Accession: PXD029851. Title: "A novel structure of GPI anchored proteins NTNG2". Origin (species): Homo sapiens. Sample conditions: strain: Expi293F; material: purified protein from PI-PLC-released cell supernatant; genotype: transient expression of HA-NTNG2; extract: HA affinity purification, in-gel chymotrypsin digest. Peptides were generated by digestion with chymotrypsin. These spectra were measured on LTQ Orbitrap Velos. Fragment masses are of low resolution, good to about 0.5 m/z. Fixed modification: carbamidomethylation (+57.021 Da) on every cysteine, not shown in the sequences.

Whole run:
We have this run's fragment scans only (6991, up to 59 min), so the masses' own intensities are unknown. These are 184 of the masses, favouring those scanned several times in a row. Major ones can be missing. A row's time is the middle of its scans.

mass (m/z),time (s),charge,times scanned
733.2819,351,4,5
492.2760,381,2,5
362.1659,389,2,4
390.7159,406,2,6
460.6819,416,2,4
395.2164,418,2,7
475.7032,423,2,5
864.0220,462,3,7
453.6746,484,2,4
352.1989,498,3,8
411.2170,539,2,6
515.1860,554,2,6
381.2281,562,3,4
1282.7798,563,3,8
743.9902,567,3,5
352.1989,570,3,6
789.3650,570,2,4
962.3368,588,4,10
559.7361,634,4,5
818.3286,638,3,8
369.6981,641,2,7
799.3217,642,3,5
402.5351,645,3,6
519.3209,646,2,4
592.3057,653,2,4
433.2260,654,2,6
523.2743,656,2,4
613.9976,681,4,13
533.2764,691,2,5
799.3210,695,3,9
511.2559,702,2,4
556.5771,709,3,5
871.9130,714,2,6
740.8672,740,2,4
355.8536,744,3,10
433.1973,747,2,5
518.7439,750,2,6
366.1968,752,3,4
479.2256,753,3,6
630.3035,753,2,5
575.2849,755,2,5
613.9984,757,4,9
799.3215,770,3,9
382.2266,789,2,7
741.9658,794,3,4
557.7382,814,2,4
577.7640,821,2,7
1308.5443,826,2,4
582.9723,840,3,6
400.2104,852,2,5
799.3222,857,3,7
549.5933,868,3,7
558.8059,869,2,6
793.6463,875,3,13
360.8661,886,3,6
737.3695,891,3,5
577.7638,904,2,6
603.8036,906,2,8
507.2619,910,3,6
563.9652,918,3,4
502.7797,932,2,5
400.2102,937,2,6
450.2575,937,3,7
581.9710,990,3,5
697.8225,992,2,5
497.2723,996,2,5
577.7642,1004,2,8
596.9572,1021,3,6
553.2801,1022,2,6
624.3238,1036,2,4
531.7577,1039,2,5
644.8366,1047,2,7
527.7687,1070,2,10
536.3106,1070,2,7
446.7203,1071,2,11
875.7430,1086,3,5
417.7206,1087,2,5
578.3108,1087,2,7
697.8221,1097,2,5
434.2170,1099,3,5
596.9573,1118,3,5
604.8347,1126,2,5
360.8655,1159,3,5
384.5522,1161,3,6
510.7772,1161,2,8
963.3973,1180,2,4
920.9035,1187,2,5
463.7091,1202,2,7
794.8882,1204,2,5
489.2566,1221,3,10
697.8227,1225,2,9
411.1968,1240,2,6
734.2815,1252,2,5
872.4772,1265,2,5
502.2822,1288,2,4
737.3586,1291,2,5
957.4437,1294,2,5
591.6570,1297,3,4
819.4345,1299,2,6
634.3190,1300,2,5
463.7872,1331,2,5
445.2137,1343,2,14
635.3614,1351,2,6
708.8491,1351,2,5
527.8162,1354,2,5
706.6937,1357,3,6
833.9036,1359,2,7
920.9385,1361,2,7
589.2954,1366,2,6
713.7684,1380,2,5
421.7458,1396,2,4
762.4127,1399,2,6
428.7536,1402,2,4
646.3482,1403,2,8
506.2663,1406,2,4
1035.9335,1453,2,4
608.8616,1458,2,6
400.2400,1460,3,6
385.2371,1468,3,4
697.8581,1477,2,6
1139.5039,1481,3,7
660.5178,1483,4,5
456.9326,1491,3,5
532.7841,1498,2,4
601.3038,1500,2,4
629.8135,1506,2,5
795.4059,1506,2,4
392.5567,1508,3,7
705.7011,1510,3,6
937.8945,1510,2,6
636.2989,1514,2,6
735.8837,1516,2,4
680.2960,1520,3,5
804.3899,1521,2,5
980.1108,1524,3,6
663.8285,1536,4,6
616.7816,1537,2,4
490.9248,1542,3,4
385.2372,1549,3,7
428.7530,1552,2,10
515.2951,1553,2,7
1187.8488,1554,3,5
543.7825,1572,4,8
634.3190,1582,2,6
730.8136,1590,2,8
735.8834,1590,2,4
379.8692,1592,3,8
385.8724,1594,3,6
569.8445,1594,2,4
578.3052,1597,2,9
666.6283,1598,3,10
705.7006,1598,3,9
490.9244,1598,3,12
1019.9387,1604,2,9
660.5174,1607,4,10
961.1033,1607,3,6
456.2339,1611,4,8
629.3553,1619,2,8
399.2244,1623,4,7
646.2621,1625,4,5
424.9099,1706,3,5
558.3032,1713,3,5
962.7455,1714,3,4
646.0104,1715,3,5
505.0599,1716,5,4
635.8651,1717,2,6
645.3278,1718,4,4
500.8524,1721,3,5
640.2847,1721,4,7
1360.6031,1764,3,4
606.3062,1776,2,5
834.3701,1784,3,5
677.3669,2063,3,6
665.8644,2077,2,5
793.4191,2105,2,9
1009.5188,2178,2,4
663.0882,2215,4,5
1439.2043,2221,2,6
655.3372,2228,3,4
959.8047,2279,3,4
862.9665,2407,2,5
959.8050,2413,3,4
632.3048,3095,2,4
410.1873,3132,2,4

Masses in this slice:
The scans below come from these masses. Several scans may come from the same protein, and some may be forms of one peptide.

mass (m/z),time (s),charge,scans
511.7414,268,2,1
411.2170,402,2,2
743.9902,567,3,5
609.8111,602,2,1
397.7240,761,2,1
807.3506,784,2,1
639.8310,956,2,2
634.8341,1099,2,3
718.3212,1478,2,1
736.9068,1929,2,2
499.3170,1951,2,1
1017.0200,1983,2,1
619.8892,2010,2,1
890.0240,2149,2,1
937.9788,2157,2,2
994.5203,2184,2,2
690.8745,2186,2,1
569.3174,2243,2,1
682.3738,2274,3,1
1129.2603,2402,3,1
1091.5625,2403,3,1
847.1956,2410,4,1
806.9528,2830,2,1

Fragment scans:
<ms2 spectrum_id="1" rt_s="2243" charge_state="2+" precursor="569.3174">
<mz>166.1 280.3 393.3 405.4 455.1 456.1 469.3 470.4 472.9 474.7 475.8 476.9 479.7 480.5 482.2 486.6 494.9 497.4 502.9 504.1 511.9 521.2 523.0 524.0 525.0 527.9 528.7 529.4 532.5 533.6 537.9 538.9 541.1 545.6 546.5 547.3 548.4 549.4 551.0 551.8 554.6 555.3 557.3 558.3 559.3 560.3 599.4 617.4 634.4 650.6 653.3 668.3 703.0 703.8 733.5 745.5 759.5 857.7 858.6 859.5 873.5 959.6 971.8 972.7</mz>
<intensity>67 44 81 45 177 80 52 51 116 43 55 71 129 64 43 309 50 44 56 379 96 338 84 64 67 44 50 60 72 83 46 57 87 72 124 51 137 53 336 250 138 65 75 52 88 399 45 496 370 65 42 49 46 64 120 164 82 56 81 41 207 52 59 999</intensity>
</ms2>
Best candidate: SFGLVIQQVF (99%)
Interpreted peaks: y1 at 166.1, y3 at 393.3, b4 at 405.4, y4 at 521.2, parent-H2O++ at 560.3, b6-H2O at 599.4, b6 at 617.4, y5 at 634.4, y6 at 733.5, b7 at 745.5, b8 at 873.5, b9 at 972.7

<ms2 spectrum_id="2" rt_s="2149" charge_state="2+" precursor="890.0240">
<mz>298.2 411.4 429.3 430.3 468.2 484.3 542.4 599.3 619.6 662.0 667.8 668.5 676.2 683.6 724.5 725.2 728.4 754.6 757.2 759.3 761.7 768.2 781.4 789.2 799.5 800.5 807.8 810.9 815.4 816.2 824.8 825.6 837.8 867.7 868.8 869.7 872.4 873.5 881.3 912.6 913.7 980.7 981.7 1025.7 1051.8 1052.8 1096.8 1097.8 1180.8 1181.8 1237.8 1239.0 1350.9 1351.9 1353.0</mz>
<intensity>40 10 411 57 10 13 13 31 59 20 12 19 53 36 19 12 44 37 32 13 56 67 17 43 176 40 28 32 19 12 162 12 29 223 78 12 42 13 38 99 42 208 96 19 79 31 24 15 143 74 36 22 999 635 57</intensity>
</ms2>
Best candidate: AQIRTIAIIAEGIPEAL (99%)
Interpreted peaks: y4 at 429.3, y4 13C at 430.3, y6 at 599.3, b12++ at 619.6, b6 at 683.6, y7 at 728.4, b7 at 754.6, y8 at 799.5, y8 13C at 800.5, b16++ at 824.8, b8 at 867.7, b8 13C at 868.8, parent-H2O++ at 881.3, y9 at 912.6, y9 13C at 913.7, b9 at 980.7, b9 13C at 981.7, b10 at 1051.8, b10 13C at 1052.8, y11 at 1096.8, y11 13C at 1097.8, b11 at 1180.8, b11 13C at 1181.8, b12 at 1237.8, b12 13C at 1239.0, b13 at 1350.9, b13 13C at 1351.9

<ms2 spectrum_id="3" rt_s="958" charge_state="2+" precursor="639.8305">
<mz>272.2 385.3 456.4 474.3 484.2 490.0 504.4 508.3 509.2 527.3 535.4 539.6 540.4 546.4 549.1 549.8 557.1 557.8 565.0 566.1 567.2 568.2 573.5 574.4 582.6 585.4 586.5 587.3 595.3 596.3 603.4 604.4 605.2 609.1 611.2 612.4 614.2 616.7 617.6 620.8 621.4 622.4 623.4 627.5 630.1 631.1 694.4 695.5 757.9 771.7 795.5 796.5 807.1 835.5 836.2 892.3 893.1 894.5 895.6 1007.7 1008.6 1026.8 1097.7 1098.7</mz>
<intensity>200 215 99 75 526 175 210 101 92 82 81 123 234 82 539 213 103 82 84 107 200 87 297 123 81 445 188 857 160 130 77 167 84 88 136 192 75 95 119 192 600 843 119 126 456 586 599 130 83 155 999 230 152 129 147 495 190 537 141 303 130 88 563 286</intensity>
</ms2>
Best candidate: DGVIVTPSEKAY (99%)
Interpreted peaks: b3 at 272.2, b4 at 385.3, a5 at 456.4, b5 at 484.2, y9++ at 504.4, y11++ at 582.6, b6 at 585.4, b6 13C at 586.5, parent-H2O++ at 631.1, y6 at 694.4, y6 13C at 695.5, y7 at 795.5, y7 13C at 796.5, y8 at 894.5, y8 13C at 895.6, y9 at 1007.7, b11 at 1097.7, b11 13C at 1098.7

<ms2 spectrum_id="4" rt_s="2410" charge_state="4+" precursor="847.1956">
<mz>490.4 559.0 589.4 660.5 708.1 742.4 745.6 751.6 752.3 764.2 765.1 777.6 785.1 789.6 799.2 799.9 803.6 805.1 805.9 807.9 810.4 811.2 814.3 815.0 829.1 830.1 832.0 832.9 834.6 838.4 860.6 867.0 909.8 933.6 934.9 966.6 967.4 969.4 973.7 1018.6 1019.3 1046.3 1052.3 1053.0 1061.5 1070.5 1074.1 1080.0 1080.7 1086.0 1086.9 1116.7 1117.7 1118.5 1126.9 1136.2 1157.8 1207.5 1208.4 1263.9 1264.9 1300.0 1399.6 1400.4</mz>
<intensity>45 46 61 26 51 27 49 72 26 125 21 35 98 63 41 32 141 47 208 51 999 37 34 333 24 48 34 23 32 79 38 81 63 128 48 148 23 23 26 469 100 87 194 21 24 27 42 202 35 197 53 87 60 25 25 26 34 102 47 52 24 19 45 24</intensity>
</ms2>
Best candidate: LKEGTDSSQGIPQLVSNISACQVIAEAVRTTL (90%)
Interpreted peaks: y4 at 490.4, y5 at 589.4, y6 at 660.5, y7 at 789.6, y8 at 860.6, y18++ at 966.6, y9 at 973.7, b29+++ at 1018.6, b30+++ at 1052.3, b31+++ or y31-H2O+++ at 1086.0, b11 at 1116.7, b11 13C at 1117.7, b22++ at 1157.8, b23++ at 1207.5, b24++ at 1263.9, b27++ at 1399.6

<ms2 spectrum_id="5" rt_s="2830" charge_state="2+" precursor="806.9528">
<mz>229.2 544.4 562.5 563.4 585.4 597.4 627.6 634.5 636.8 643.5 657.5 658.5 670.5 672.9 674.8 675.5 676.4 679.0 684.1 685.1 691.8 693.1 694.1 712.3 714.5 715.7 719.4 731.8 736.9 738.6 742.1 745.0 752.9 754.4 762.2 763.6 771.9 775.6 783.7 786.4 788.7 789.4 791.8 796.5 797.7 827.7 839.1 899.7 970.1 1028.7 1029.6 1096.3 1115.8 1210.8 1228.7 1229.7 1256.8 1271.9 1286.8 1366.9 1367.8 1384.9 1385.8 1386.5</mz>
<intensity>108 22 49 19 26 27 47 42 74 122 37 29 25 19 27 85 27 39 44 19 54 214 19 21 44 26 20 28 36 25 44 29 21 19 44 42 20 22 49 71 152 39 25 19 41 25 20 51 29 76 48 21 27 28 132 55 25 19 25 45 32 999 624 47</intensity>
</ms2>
Best candidate: ENVIKAMLESIGVPL (99%)
Interpreted peaks: y2 at 229.2, y6 at 585.4, b12++ at 643.5, b13++ at 693.1, y7 at 714.5, y7 13C at 715.7, b7 at 786.4, y8 at 827.7, b8 at 899.7, b9 at 1028.7, b10 at 1115.8, b11-H2O at 1210.8, b11 at 1228.7, b11 13C at 1229.7, b13-H2O at 1366.9, b13 at 1384.9, b13 13C at 1385.8

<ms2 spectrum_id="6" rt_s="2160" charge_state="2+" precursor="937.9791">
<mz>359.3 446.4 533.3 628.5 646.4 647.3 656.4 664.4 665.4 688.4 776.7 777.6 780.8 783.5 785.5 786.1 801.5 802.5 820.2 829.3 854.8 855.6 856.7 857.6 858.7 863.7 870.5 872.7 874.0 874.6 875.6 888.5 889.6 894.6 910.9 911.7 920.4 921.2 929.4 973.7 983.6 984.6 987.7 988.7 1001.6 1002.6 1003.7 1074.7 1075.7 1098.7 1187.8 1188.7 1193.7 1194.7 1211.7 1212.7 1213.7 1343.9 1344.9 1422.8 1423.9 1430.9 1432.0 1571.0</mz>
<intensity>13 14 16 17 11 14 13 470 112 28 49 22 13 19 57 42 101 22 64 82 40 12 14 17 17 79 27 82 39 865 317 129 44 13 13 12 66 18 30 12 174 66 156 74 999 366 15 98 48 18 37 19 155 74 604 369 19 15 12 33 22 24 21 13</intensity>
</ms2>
Best candidate: EGEESRISLPLPNFSSL (99%)
Interpreted peaks: y6 at 664.4, y6 13C at 665.4, b6 at 688.4, y7 at 777.6, b14++ at 785.5, b7 at 801.5, b7 13C at 802.5, b15++ at 829.3, b8-H2O at 870.5, b16++ at 872.7, y8 at 874.6, y8 13C at 875.6, b8 at 888.5, b8 13C at 889.6, b9-H2O at 983.6, y9 at 987.7, y9 13C at 988.7, b9 at 1001.6, b9 13C at 1002.6, y10 at 1074.7, y10 13C at 1075.7, b10 at 1098.7, y11 at 1187.8, y11 13C at 1188.7, b11-H2O at 1193.7, b11 at 1211.7, b11 13C at 1212.7, b13 at 1422.8, b13 13C at 1423.9, y13 at 1430.9, y13 13C at 1432.0

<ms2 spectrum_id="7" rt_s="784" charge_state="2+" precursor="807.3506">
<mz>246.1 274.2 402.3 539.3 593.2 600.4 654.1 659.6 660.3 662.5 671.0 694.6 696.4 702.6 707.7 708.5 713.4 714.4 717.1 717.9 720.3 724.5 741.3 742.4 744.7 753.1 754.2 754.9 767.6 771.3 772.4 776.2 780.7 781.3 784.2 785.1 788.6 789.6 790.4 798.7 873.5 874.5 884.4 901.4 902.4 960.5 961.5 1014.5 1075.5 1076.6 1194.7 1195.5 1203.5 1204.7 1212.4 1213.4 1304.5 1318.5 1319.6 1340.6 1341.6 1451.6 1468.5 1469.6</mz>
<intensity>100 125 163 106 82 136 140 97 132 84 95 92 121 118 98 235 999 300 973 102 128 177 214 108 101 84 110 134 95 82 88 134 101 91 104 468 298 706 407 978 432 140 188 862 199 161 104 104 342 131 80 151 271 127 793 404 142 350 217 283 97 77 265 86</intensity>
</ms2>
Best candidate: CLKPTICSDQDNY (99%)
Interpreted peaks: a2 at 246.1, b2 at 274.2, b3 at 402.3, y4 at 539.3, b5 at 600.4, y11++ at 671.0, b6-NH3 at 696.4, b6 at 713.4, b6 13C at 714.4, b12++ at 717.1, y6 at 741.3, y6 13C at 742.4, parent-H2O++ at 798.7, b7 at 873.5, b7 13C at 874.5, y7 at 901.4, y7 13C at 902.4, b8 at 960.5, b8 13C at 961.5, y8 at 1014.5, b9 at 1075.5, b9 13C at 1076.6, y10-NH3 at 1195.5, b10 at 1203.5, b10 13C at 1204.7, y10 at 1212.4, y10 13C at 1213.4, b11 at 1318.5, b11 13C at 1319.6, y11 at 1340.6, y11 13C at 1341.6

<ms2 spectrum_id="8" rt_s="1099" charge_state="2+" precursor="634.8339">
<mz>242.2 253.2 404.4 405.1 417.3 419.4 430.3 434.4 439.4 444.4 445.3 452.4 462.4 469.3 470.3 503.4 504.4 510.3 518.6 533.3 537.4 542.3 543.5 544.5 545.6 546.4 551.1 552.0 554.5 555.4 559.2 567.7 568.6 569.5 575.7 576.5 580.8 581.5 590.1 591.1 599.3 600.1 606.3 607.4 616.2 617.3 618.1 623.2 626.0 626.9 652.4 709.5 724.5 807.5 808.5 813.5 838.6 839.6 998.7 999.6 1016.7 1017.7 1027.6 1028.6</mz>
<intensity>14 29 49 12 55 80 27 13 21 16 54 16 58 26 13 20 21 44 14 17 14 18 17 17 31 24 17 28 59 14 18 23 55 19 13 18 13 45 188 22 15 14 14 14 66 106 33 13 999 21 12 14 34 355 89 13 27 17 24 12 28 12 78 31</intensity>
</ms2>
Best candidate: QIGYPTVASVPH (99%)
Interpreted peaks: y2 at 253.2, y8++ at 404.4, y4 at 439.4, b4-NH3 at 445.3, b4 at 462.4, y5 at 510.3, parent-H2O++ at 626.0, y8 at 807.5, y8 13C at 808.5, b10-H2O at 998.7, b10 at 1016.7, b10 13C at 1017.7, y10 at 1027.6, y10 13C at 1028.6

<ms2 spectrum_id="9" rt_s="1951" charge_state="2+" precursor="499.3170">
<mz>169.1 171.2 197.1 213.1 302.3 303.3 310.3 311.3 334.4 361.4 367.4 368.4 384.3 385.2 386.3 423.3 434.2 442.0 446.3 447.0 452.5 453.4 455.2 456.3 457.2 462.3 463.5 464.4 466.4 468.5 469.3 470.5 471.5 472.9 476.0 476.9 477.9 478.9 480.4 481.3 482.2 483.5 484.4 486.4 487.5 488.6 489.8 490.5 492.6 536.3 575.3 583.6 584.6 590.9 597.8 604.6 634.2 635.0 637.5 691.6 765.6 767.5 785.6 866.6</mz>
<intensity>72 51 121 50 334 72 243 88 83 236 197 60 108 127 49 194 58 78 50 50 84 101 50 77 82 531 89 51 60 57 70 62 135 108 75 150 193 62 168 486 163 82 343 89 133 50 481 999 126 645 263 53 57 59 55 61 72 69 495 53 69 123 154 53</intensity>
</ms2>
Best candidate: LVPILTQTL (99%)
Interpreted peaks: b2 at 213.1, b3 at 310.3, y3 at 361.4, b4 at 423.3, y4 at 462.3, y4 13C at 463.5, parent-H2O++ at 490.5, b5 at 536.3, y5 at 575.3, b6 at 637.5, b7 at 765.6, y7-H2O at 767.5, y7 at 785.6

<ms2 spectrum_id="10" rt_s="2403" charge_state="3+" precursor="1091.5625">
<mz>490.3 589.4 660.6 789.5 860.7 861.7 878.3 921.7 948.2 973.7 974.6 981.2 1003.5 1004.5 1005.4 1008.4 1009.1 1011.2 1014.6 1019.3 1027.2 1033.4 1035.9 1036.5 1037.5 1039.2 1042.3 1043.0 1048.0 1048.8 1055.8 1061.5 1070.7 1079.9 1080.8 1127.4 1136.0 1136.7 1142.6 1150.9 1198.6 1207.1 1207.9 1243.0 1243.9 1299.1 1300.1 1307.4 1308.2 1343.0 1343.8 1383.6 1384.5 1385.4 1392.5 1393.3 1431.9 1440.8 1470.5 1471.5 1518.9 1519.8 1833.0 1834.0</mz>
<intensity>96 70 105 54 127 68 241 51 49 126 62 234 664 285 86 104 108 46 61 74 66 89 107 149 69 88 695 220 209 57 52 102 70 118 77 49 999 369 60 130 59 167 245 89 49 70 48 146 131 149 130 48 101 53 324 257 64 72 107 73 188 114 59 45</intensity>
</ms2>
Relative to scan 4, the neutral mass is about 113.09 Da lighter. Shared peaks include that scan's y4, y5, y6, y7, y8 and y9. Moved by the same mass, divided by the ion's charge: that scan's b11 to 1003.5 (b10 here), b23++ to 1150.9 (b22++ here), b24++ to 1207.1 (b23++ here), b27++ to 1343.0 (b26++ here).
Best candidate: KEGTDSSQGIPQLVSNISACQVIAEAVRTTL (90%)
Interpreted peaks: y4 at 490.3, y5 at 589.4, y6 at 660.6, y7 at 789.5, y8 at 860.7, y8 13C at 861.7, b17++ at 878.3, b18++ at 921.7, b19-H2O++ at 948.2, y9 at 973.7, y9 13C at 974.6, b10 at 1003.5, b10 13C at 1004.5, b30-H2O+++ or b30-NH3+++ at 1042.3, b30+++ at 1048.0, y10-NH3 at 1055.8, y21++ at 1136.0, b22++ at 1150.9, b23++ at 1207.1, b24++ at 1243.0, b25++ at 1307.4, b26++ at 1343.0, b27++ at 1392.5, y13 at 1431.9, b14 at 1440.8, b28++ at 1470.5, y14 at 1518.9, y14 13C at 1519.8, y17 at 1833.0, y17 13C at 1834.0

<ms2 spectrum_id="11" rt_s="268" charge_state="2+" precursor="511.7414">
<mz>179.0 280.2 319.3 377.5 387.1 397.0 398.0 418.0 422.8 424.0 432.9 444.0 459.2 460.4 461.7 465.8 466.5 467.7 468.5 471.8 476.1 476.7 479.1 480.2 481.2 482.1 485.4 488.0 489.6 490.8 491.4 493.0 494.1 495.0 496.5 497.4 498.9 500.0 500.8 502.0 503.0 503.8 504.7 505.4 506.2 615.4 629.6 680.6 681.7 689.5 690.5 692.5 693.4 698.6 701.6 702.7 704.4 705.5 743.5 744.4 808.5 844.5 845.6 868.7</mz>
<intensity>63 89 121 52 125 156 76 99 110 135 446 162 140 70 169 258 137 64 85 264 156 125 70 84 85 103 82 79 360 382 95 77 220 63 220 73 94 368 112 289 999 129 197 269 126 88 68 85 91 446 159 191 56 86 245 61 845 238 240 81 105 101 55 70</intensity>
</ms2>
Best candidate: TGCPKAKTC (99%)
Interpreted peaks: y1 at 179.0, y2 at 280.2, b3 at 319.3, y7++ at 432.9, y4 at 479.1, parent-H2O++ at 503.0, b6 at 615.4, y6 at 704.4, y6 13C at 705.5, b7 at 743.5, b7 13C at 744.4, b8 at 844.5, b8 13C at 845.6

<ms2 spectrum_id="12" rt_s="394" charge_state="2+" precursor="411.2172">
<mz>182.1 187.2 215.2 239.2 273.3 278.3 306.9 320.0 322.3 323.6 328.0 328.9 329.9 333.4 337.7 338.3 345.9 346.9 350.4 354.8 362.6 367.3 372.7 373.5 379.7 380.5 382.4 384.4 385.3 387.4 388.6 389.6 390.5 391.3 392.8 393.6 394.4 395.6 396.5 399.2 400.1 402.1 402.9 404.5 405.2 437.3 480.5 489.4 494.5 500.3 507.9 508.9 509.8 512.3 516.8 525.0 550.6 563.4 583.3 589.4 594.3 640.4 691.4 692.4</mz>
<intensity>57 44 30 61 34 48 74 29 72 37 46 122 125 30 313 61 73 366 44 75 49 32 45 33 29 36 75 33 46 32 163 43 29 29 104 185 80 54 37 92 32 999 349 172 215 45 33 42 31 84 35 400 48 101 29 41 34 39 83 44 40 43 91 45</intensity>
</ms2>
Best candidate: no peptide assigned

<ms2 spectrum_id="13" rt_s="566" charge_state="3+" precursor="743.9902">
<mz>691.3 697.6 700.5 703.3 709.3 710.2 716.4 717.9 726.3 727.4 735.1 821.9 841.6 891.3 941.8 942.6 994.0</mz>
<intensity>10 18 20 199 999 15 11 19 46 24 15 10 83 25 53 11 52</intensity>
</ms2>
Best candidate: no peptide assigned

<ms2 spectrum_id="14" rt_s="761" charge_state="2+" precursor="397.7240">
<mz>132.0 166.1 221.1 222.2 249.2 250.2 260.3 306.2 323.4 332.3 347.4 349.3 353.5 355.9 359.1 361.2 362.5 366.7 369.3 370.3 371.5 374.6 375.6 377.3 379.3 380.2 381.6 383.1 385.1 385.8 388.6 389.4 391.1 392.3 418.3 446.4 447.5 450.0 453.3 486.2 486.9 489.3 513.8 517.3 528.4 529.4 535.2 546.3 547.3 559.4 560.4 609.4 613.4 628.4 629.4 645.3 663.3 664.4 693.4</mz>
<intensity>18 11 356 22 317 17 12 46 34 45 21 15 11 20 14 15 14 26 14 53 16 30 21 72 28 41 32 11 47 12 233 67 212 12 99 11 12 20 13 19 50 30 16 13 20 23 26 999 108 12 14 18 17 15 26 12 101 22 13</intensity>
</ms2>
Best candidate: TFGAGTKL (99%)
Interpreted peaks: a2 at 221.1, b2 at 249.2, b3 at 306.2, b4 at 377.3, parent-H2O++ at 388.6, y4 at 418.3, y5 at 489.3, y6-NH3 at 529.4, b6 at 535.2, y6 at 546.3, y6 13C at 547.3, b7 at 663.3, b7 13C at 664.4

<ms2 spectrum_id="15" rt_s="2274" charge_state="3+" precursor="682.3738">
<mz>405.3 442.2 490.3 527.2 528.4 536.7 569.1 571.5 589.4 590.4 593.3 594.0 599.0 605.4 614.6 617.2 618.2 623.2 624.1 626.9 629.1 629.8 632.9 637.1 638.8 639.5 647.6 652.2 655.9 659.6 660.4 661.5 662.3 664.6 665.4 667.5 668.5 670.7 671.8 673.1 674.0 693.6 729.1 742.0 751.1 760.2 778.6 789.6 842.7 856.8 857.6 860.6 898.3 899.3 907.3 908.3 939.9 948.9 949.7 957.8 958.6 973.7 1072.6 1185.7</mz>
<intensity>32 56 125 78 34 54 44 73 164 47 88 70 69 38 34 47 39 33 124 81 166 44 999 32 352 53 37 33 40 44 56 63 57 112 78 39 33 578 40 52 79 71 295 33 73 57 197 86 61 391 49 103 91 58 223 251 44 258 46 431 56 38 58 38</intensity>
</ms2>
Compared with scan 10, this peptide measures about 1227.57 Da lighter. Recurring here: scan 10's y4, y5, y6, y7 and y8. Moved by the same mass, divided by the ion's charge: scan 10's b23++ to 593.3 (b11++ here), b24++ to 629.1 (b12++ here), b26++ to 729.1 (b14++ here), b27++ to 778.6 (b15++ here), b28++ to 856.8 (b16++ here).
Best candidate: LVSNISACQVIAEAVRTTL (99%)
Interpreted peaks: y4 at 490.3, b5 at 527.2, b5 13C at 528.4, y5 at 589.4, y5 13C at 590.4, b11++ at 593.3, b12++ at 629.1, y6 at 660.4, b7-H2O at 667.5, b14++ at 729.1, b15++ at 778.6, y7 at 789.6, b16++ at 856.8, y8 at 860.6, b17-H2O++ at 898.3, b17++ at 907.3, y17-H2O++ at 908.3, b18++ at 957.8, b11 at 1185.7

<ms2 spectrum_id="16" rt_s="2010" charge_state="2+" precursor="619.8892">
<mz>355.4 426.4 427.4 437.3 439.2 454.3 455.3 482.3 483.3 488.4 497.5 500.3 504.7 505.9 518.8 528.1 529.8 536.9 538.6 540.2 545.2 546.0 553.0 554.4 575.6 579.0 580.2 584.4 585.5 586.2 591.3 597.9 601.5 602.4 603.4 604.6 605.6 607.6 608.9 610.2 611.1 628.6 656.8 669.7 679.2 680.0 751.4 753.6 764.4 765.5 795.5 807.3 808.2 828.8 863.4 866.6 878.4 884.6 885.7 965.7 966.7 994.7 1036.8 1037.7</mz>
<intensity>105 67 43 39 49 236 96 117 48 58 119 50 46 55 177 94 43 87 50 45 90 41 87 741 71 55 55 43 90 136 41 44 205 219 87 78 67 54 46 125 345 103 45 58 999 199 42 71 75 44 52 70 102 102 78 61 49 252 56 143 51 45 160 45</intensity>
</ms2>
Best candidate: KILPTLEAVAAL (99%)
Interpreted peaks: b3 at 355.4, y5-H2O at 426.4, b11++ at 554.4, parent-H2O++ at 611.1, b7 at 795.5, y9 at 884.6, y9 13C at 885.7, b9 at 965.7, b9 13C at 966.7, b10 at 1036.8, b10 13C at 1037.7

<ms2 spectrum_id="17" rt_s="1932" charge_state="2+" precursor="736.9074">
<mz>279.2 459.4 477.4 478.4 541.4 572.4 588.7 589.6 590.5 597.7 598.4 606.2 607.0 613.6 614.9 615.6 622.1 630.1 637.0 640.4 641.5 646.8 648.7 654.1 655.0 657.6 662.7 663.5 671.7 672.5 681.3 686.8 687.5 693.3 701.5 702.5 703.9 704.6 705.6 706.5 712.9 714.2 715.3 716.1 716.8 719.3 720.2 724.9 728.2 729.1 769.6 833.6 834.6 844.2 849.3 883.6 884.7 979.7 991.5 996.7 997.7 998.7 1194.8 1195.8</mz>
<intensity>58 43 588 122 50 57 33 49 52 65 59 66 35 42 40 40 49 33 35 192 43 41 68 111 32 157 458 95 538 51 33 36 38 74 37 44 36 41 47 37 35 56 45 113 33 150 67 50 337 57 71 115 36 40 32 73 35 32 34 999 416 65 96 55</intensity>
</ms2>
Best candidate: LERAAVENLPTFL (99%)
Interpreted peaks: y2 at 279.2, y4-H2O at 459.4, y4 at 477.4, y4 13C at 478.4, b5 at 541.4, y5-H2O at 572.4, y5 at 590.5, b6 at 640.4, b6 13C at 641.5, b12++ or y12-H2O++ at 671.7, y6-NH3 at 687.5, y6 at 704.6, parent-H2O++ at 728.2, b7 at 769.6, y7 at 833.6, y7 13C at 834.6, b8 at 883.6, b8 13C at 884.7, b9-NH3 at 979.7, b9 at 996.7, b9 13C at 997.7, b11 at 1194.8, b11 13C at 1195.8

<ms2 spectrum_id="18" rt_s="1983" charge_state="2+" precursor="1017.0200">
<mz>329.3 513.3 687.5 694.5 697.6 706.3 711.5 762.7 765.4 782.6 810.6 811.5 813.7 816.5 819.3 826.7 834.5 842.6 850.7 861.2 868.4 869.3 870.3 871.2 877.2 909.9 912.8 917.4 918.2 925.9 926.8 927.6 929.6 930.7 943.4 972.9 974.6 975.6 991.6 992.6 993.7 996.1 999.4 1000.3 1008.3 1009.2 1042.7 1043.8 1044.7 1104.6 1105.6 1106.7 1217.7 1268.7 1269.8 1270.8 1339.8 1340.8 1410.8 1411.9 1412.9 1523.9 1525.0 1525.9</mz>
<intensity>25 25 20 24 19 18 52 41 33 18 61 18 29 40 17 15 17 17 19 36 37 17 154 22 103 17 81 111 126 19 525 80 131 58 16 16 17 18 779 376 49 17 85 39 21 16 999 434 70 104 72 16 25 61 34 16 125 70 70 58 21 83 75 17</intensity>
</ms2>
Best candidate: TVGRICELLPEAAINDVY (99%)
Interpreted peaks: b6 at 687.5, y6 at 694.5, y7 at 765.4, b7 at 816.5, b16++ at 877.2, y16++ or b17-H2O++ at 917.4, b17++ at 926.8, b8 at 929.6, b8 13C at 930.7, y9 at 991.6, y9 13C at 992.6, parent-H2O++ at 1008.3, b9 at 1042.7, b9 13C at 1043.8, y10 at 1104.6, y10 13C at 1105.6, y11 at 1217.7, b11 at 1268.7, b11 13C at 1269.8, b12 at 1339.8, b12 13C at 1340.8, b13 at 1410.8, b13 13C at 1411.9, b14 at 1523.9, b14 13C at 1525.0

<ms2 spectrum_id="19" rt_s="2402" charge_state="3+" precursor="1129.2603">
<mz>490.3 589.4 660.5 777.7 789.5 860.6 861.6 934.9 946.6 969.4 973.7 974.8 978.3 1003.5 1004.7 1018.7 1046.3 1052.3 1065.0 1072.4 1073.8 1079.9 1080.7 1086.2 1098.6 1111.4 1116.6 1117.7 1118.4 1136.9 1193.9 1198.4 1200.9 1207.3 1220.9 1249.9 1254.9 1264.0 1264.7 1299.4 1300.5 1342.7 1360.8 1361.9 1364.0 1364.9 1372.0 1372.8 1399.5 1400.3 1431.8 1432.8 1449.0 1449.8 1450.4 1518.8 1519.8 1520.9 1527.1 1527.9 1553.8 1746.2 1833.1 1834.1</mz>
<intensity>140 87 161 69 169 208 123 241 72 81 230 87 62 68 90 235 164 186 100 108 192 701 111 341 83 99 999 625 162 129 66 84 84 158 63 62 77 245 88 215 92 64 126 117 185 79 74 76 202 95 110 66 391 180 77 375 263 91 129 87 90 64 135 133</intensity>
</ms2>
Same neutral mass as scan 4, in a different charge state and at about the same time. The peaks in common include that scan's b27++, b30+++, y4, y5, y6, y7, y8 and y9.
Best candidate: LKEGTDSSQGIPQLVSNISACQVIAEAVRTTL (99%)
Interpreted peaks: y4 at 490.3, y5 at 589.4, y6 at 660.5, b15++ at 777.7, y7 at 789.5, y8 at 860.6, y8 13C at 861.6, b18++ at 934.9, b9 at 946.6, y9 at 973.7, y9 13C at 974.8, b19++ at 978.3, b10 at 1003.5, b20-H2O++ at 1004.7, b30+++ at 1052.3, b11-H2O at 1098.6, b11 at 1116.6, b11 13C at 1117.7, b23-H2O++ at 1198.4, b23++ at 1207.3, y23++ at 1220.9, b24-H2O++ at 1254.9, b24++ at 1264.0, b25++ at 1299.4, y12-H2O at 1342.7, y12 at 1360.8, y12 13C at 1361.9, b26++ at 1364.0, y26++ at 1372.0, b27++ at 1399.5, y13 at 1431.8, y13 13C at 1432.8, b28++ at 1449.0, y14 at 1518.8, y14 13C at 1519.8, b29++ at 1527.1, b15 at 1553.8, y16 at 1746.2, y17 at 1833.1, y17 13C at 1834.1

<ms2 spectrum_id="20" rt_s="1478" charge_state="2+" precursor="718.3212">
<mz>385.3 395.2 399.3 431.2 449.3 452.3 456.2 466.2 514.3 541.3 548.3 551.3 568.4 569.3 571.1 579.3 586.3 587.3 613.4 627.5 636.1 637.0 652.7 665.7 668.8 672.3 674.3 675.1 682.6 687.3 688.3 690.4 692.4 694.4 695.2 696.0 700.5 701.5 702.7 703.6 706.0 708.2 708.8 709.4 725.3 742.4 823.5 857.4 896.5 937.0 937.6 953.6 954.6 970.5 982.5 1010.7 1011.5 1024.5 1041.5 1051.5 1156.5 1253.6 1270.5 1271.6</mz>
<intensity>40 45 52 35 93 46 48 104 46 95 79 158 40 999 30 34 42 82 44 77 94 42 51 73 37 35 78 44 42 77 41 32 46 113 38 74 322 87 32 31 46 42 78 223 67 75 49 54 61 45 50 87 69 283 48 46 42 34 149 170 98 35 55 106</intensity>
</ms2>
Best candidate: GVDINNEDIADNF (99%)
Interpreted peaks: b4 at 385.3, y3 at 395.2, y4-NH3 at 449.3, y4 at 466.2, y5 at 579.3, b6 at 613.4, y6 at 694.4, y6 13C at 695.2, parent-H2O++ at 709.4, b7-NH3 at 725.3, b7 at 742.4, y7 at 823.5, b8 at 857.4, b9-NH3 at 953.6, b9 at 970.5, b10-NH3 at 1024.5, b10 at 1041.5, y9 at 1051.5, b11 at 1156.5, b12-NH3 at 1253.6, b12 at 1270.5

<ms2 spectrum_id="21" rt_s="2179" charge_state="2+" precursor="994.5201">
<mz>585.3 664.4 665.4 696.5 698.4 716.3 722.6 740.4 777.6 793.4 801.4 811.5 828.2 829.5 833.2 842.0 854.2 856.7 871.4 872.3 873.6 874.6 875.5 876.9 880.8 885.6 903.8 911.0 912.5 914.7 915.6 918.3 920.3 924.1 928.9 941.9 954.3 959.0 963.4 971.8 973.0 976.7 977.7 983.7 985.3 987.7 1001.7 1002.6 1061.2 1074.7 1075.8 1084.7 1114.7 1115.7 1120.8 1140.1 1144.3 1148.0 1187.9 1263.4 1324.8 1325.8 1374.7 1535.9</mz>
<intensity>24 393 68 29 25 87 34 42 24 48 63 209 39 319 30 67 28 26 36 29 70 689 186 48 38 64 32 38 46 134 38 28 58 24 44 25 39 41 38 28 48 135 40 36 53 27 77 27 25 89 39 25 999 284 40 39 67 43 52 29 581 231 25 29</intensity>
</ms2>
Against scan 6, this peptide measures about 113.08 Da heavier. The peaks in common include scan 6's y6, y7, y8, y9 and y10. Shifted by that mass: that scan's b6 to 801.4 (b7 here), b7 to 914.7 (b8 here), b8 to 1001.7 (b9 here), b9 to 1114.7 (b10 here), b11 to 1324.8 (b12 here).
Best candidate: LEGEESRISLPLPNFSSL (99%)
Interpreted peaks: y6 at 664.4, y6 13C at 665.4, y13++ at 716.3, y7 at 777.6, b7 at 801.4, y16++ at 873.6, y8 at 874.6, y8 13C at 875.5, b8 at 914.7, b8 13C at 915.6, y9 at 987.7, b9 at 1001.7, b9 13C at 1002.6, y10 at 1074.7, y10 13C at 1075.8, b10 at 1114.7, b10 13C at 1115.7, b12 at 1324.8, b14 at 1535.9

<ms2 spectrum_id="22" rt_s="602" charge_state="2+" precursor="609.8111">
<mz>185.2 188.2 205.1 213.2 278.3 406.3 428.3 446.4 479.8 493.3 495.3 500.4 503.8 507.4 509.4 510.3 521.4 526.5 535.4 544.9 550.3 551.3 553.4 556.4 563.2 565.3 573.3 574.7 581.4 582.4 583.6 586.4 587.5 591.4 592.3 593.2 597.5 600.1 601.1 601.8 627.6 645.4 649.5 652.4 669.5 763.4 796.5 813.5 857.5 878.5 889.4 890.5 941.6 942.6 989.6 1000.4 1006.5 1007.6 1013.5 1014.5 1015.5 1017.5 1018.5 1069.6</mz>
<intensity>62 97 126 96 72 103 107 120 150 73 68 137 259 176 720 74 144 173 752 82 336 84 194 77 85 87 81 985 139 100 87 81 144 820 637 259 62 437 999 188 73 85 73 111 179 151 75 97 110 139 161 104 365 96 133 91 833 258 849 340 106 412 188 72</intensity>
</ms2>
Best candidate: IVGADNVGSKQM (99%)
Interpreted peaks: a2 at 185.2, b2 at 213.2, y2 at 278.3, y3 at 406.3, a5 at 428.3, y4 at 493.3, y10++ at 503.8, b11++ at 535.4, y5 at 550.3, y5 13C at 551.3, y11++ or b6-NH3 at 553.4, parent-H2O++ at 601.1, y6 at 649.5, b7-NH3 at 652.4, b7 at 669.5, y7 at 763.4, b9-NH3 at 796.5, b9 at 813.5, y8 at 878.5, b10 at 941.6, b10 13C at 942.6, y10 at 1006.5, y10 13C at 1007.6, b11 at 1069.6

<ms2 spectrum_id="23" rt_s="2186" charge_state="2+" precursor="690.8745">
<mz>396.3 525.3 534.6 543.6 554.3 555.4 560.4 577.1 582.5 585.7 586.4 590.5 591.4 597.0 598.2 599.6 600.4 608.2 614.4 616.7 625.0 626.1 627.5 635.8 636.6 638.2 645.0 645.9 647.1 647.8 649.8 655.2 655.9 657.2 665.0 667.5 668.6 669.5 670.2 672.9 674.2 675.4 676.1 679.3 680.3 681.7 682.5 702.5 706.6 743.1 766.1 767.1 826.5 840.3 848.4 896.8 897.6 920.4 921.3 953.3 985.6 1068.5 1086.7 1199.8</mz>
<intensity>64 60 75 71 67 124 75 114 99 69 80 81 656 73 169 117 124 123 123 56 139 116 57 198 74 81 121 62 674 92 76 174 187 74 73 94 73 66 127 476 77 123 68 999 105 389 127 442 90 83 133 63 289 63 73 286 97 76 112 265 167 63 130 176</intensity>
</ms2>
Best candidate: VLNVEFPSVTLY (99%)
Interpreted peaks: y3 at 396.3, b5 at 555.4, y5 at 582.5, y6 at 679.3, y6 13C at 680.3, parent-H2O++ at 681.7, b6 at 702.5, y7 at 826.5, b9 at 985.6, b10 at 1086.7, b11 at 1199.8

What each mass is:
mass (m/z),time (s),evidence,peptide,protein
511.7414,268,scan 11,TGCPKAKTC,CCT7
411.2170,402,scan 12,unlabelled,-
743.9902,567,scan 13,unlabelled,-
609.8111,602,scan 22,IVGADNVGSKQM,RPLP0 (or a close relative)
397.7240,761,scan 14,TFGAGTKL,-
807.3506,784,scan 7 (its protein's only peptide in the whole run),CLKPTICSDQDNY,LY6E (rests on one peptide)
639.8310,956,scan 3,DGVIVTPSEKAY,ILF2
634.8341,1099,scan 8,QIGYPTVASVPH,RPLP0
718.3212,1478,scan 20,GVDINNEDIADNF,CCT7
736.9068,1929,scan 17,LERAAVENLPTFL,KPNB1
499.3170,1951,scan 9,LVPILTQTL,KPNB1
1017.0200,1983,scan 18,TVGRICELLPEAAINDVY,KPNB1
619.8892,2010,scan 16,KILPTLEAVAAL,ILF2
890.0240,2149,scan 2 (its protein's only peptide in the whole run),AQIRTIAIIAEGIPEAL,ACLY (rests on one peptide)
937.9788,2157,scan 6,EGEESRISLPLPNFSSL,VIM
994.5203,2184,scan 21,LEGEESRISLPLPNFSSL,VIM
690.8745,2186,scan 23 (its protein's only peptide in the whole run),VLNVEFPSVTLY,CLSTN1 (rests on one peptide)
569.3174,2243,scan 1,SFGLVIQQVF,RPLP0 (or a close relative)
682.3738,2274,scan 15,LVSNISACQVIAEAVRTTL,CCT7
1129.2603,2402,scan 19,LKEGTDSSQGIPQLVSNISACQVIAEAVRTTL,CCT7
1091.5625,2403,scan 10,KEGTDSSQGIPQLVSNISACQVIAEAVRTTL,CCT7
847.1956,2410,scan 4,LKEGTDSSQGIPQLVSNISACQVIAEAVRTTL,CCT7
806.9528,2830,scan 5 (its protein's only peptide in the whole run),ENVIKAMLESIGVPL,YARS1 (rests on one peptide)

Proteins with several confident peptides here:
- Scans 1, 8 and 22: 3 peptides of Large ribosomal subunit protein uL10 (RPLP0, P05388). These scans cover residues 29-40, 184-193 and 228-239 of its 317 residues. 2 of the peptides could also come from a close relative.
- Scans 3 and 16: 2 peptides of Interleukin enhancer-binding factor 2 (ILF2, Q12905). These scans cover residues 127-138 and 347-358 of its 390 residues.
- Scans 4, 10, 11, 15, 19 and 20: 5 peptides of T-complex protein 1 subunit eta (CCT7, Q99832). These scans cover residues 9-40, 362-370 and 476-488 of its 543 residues.
- Scans 6 and 21: 2 peptides of Vimentin (VIM, P08670). These scans cover residues 404-421 of its 466 residues.
- Scans 9, 17 and 18: 3 peptides of Importin subunit beta-1 (KPNB1, Q14974). These scans cover residues 25-37, 322-330 and 431-448 of its 876 residues.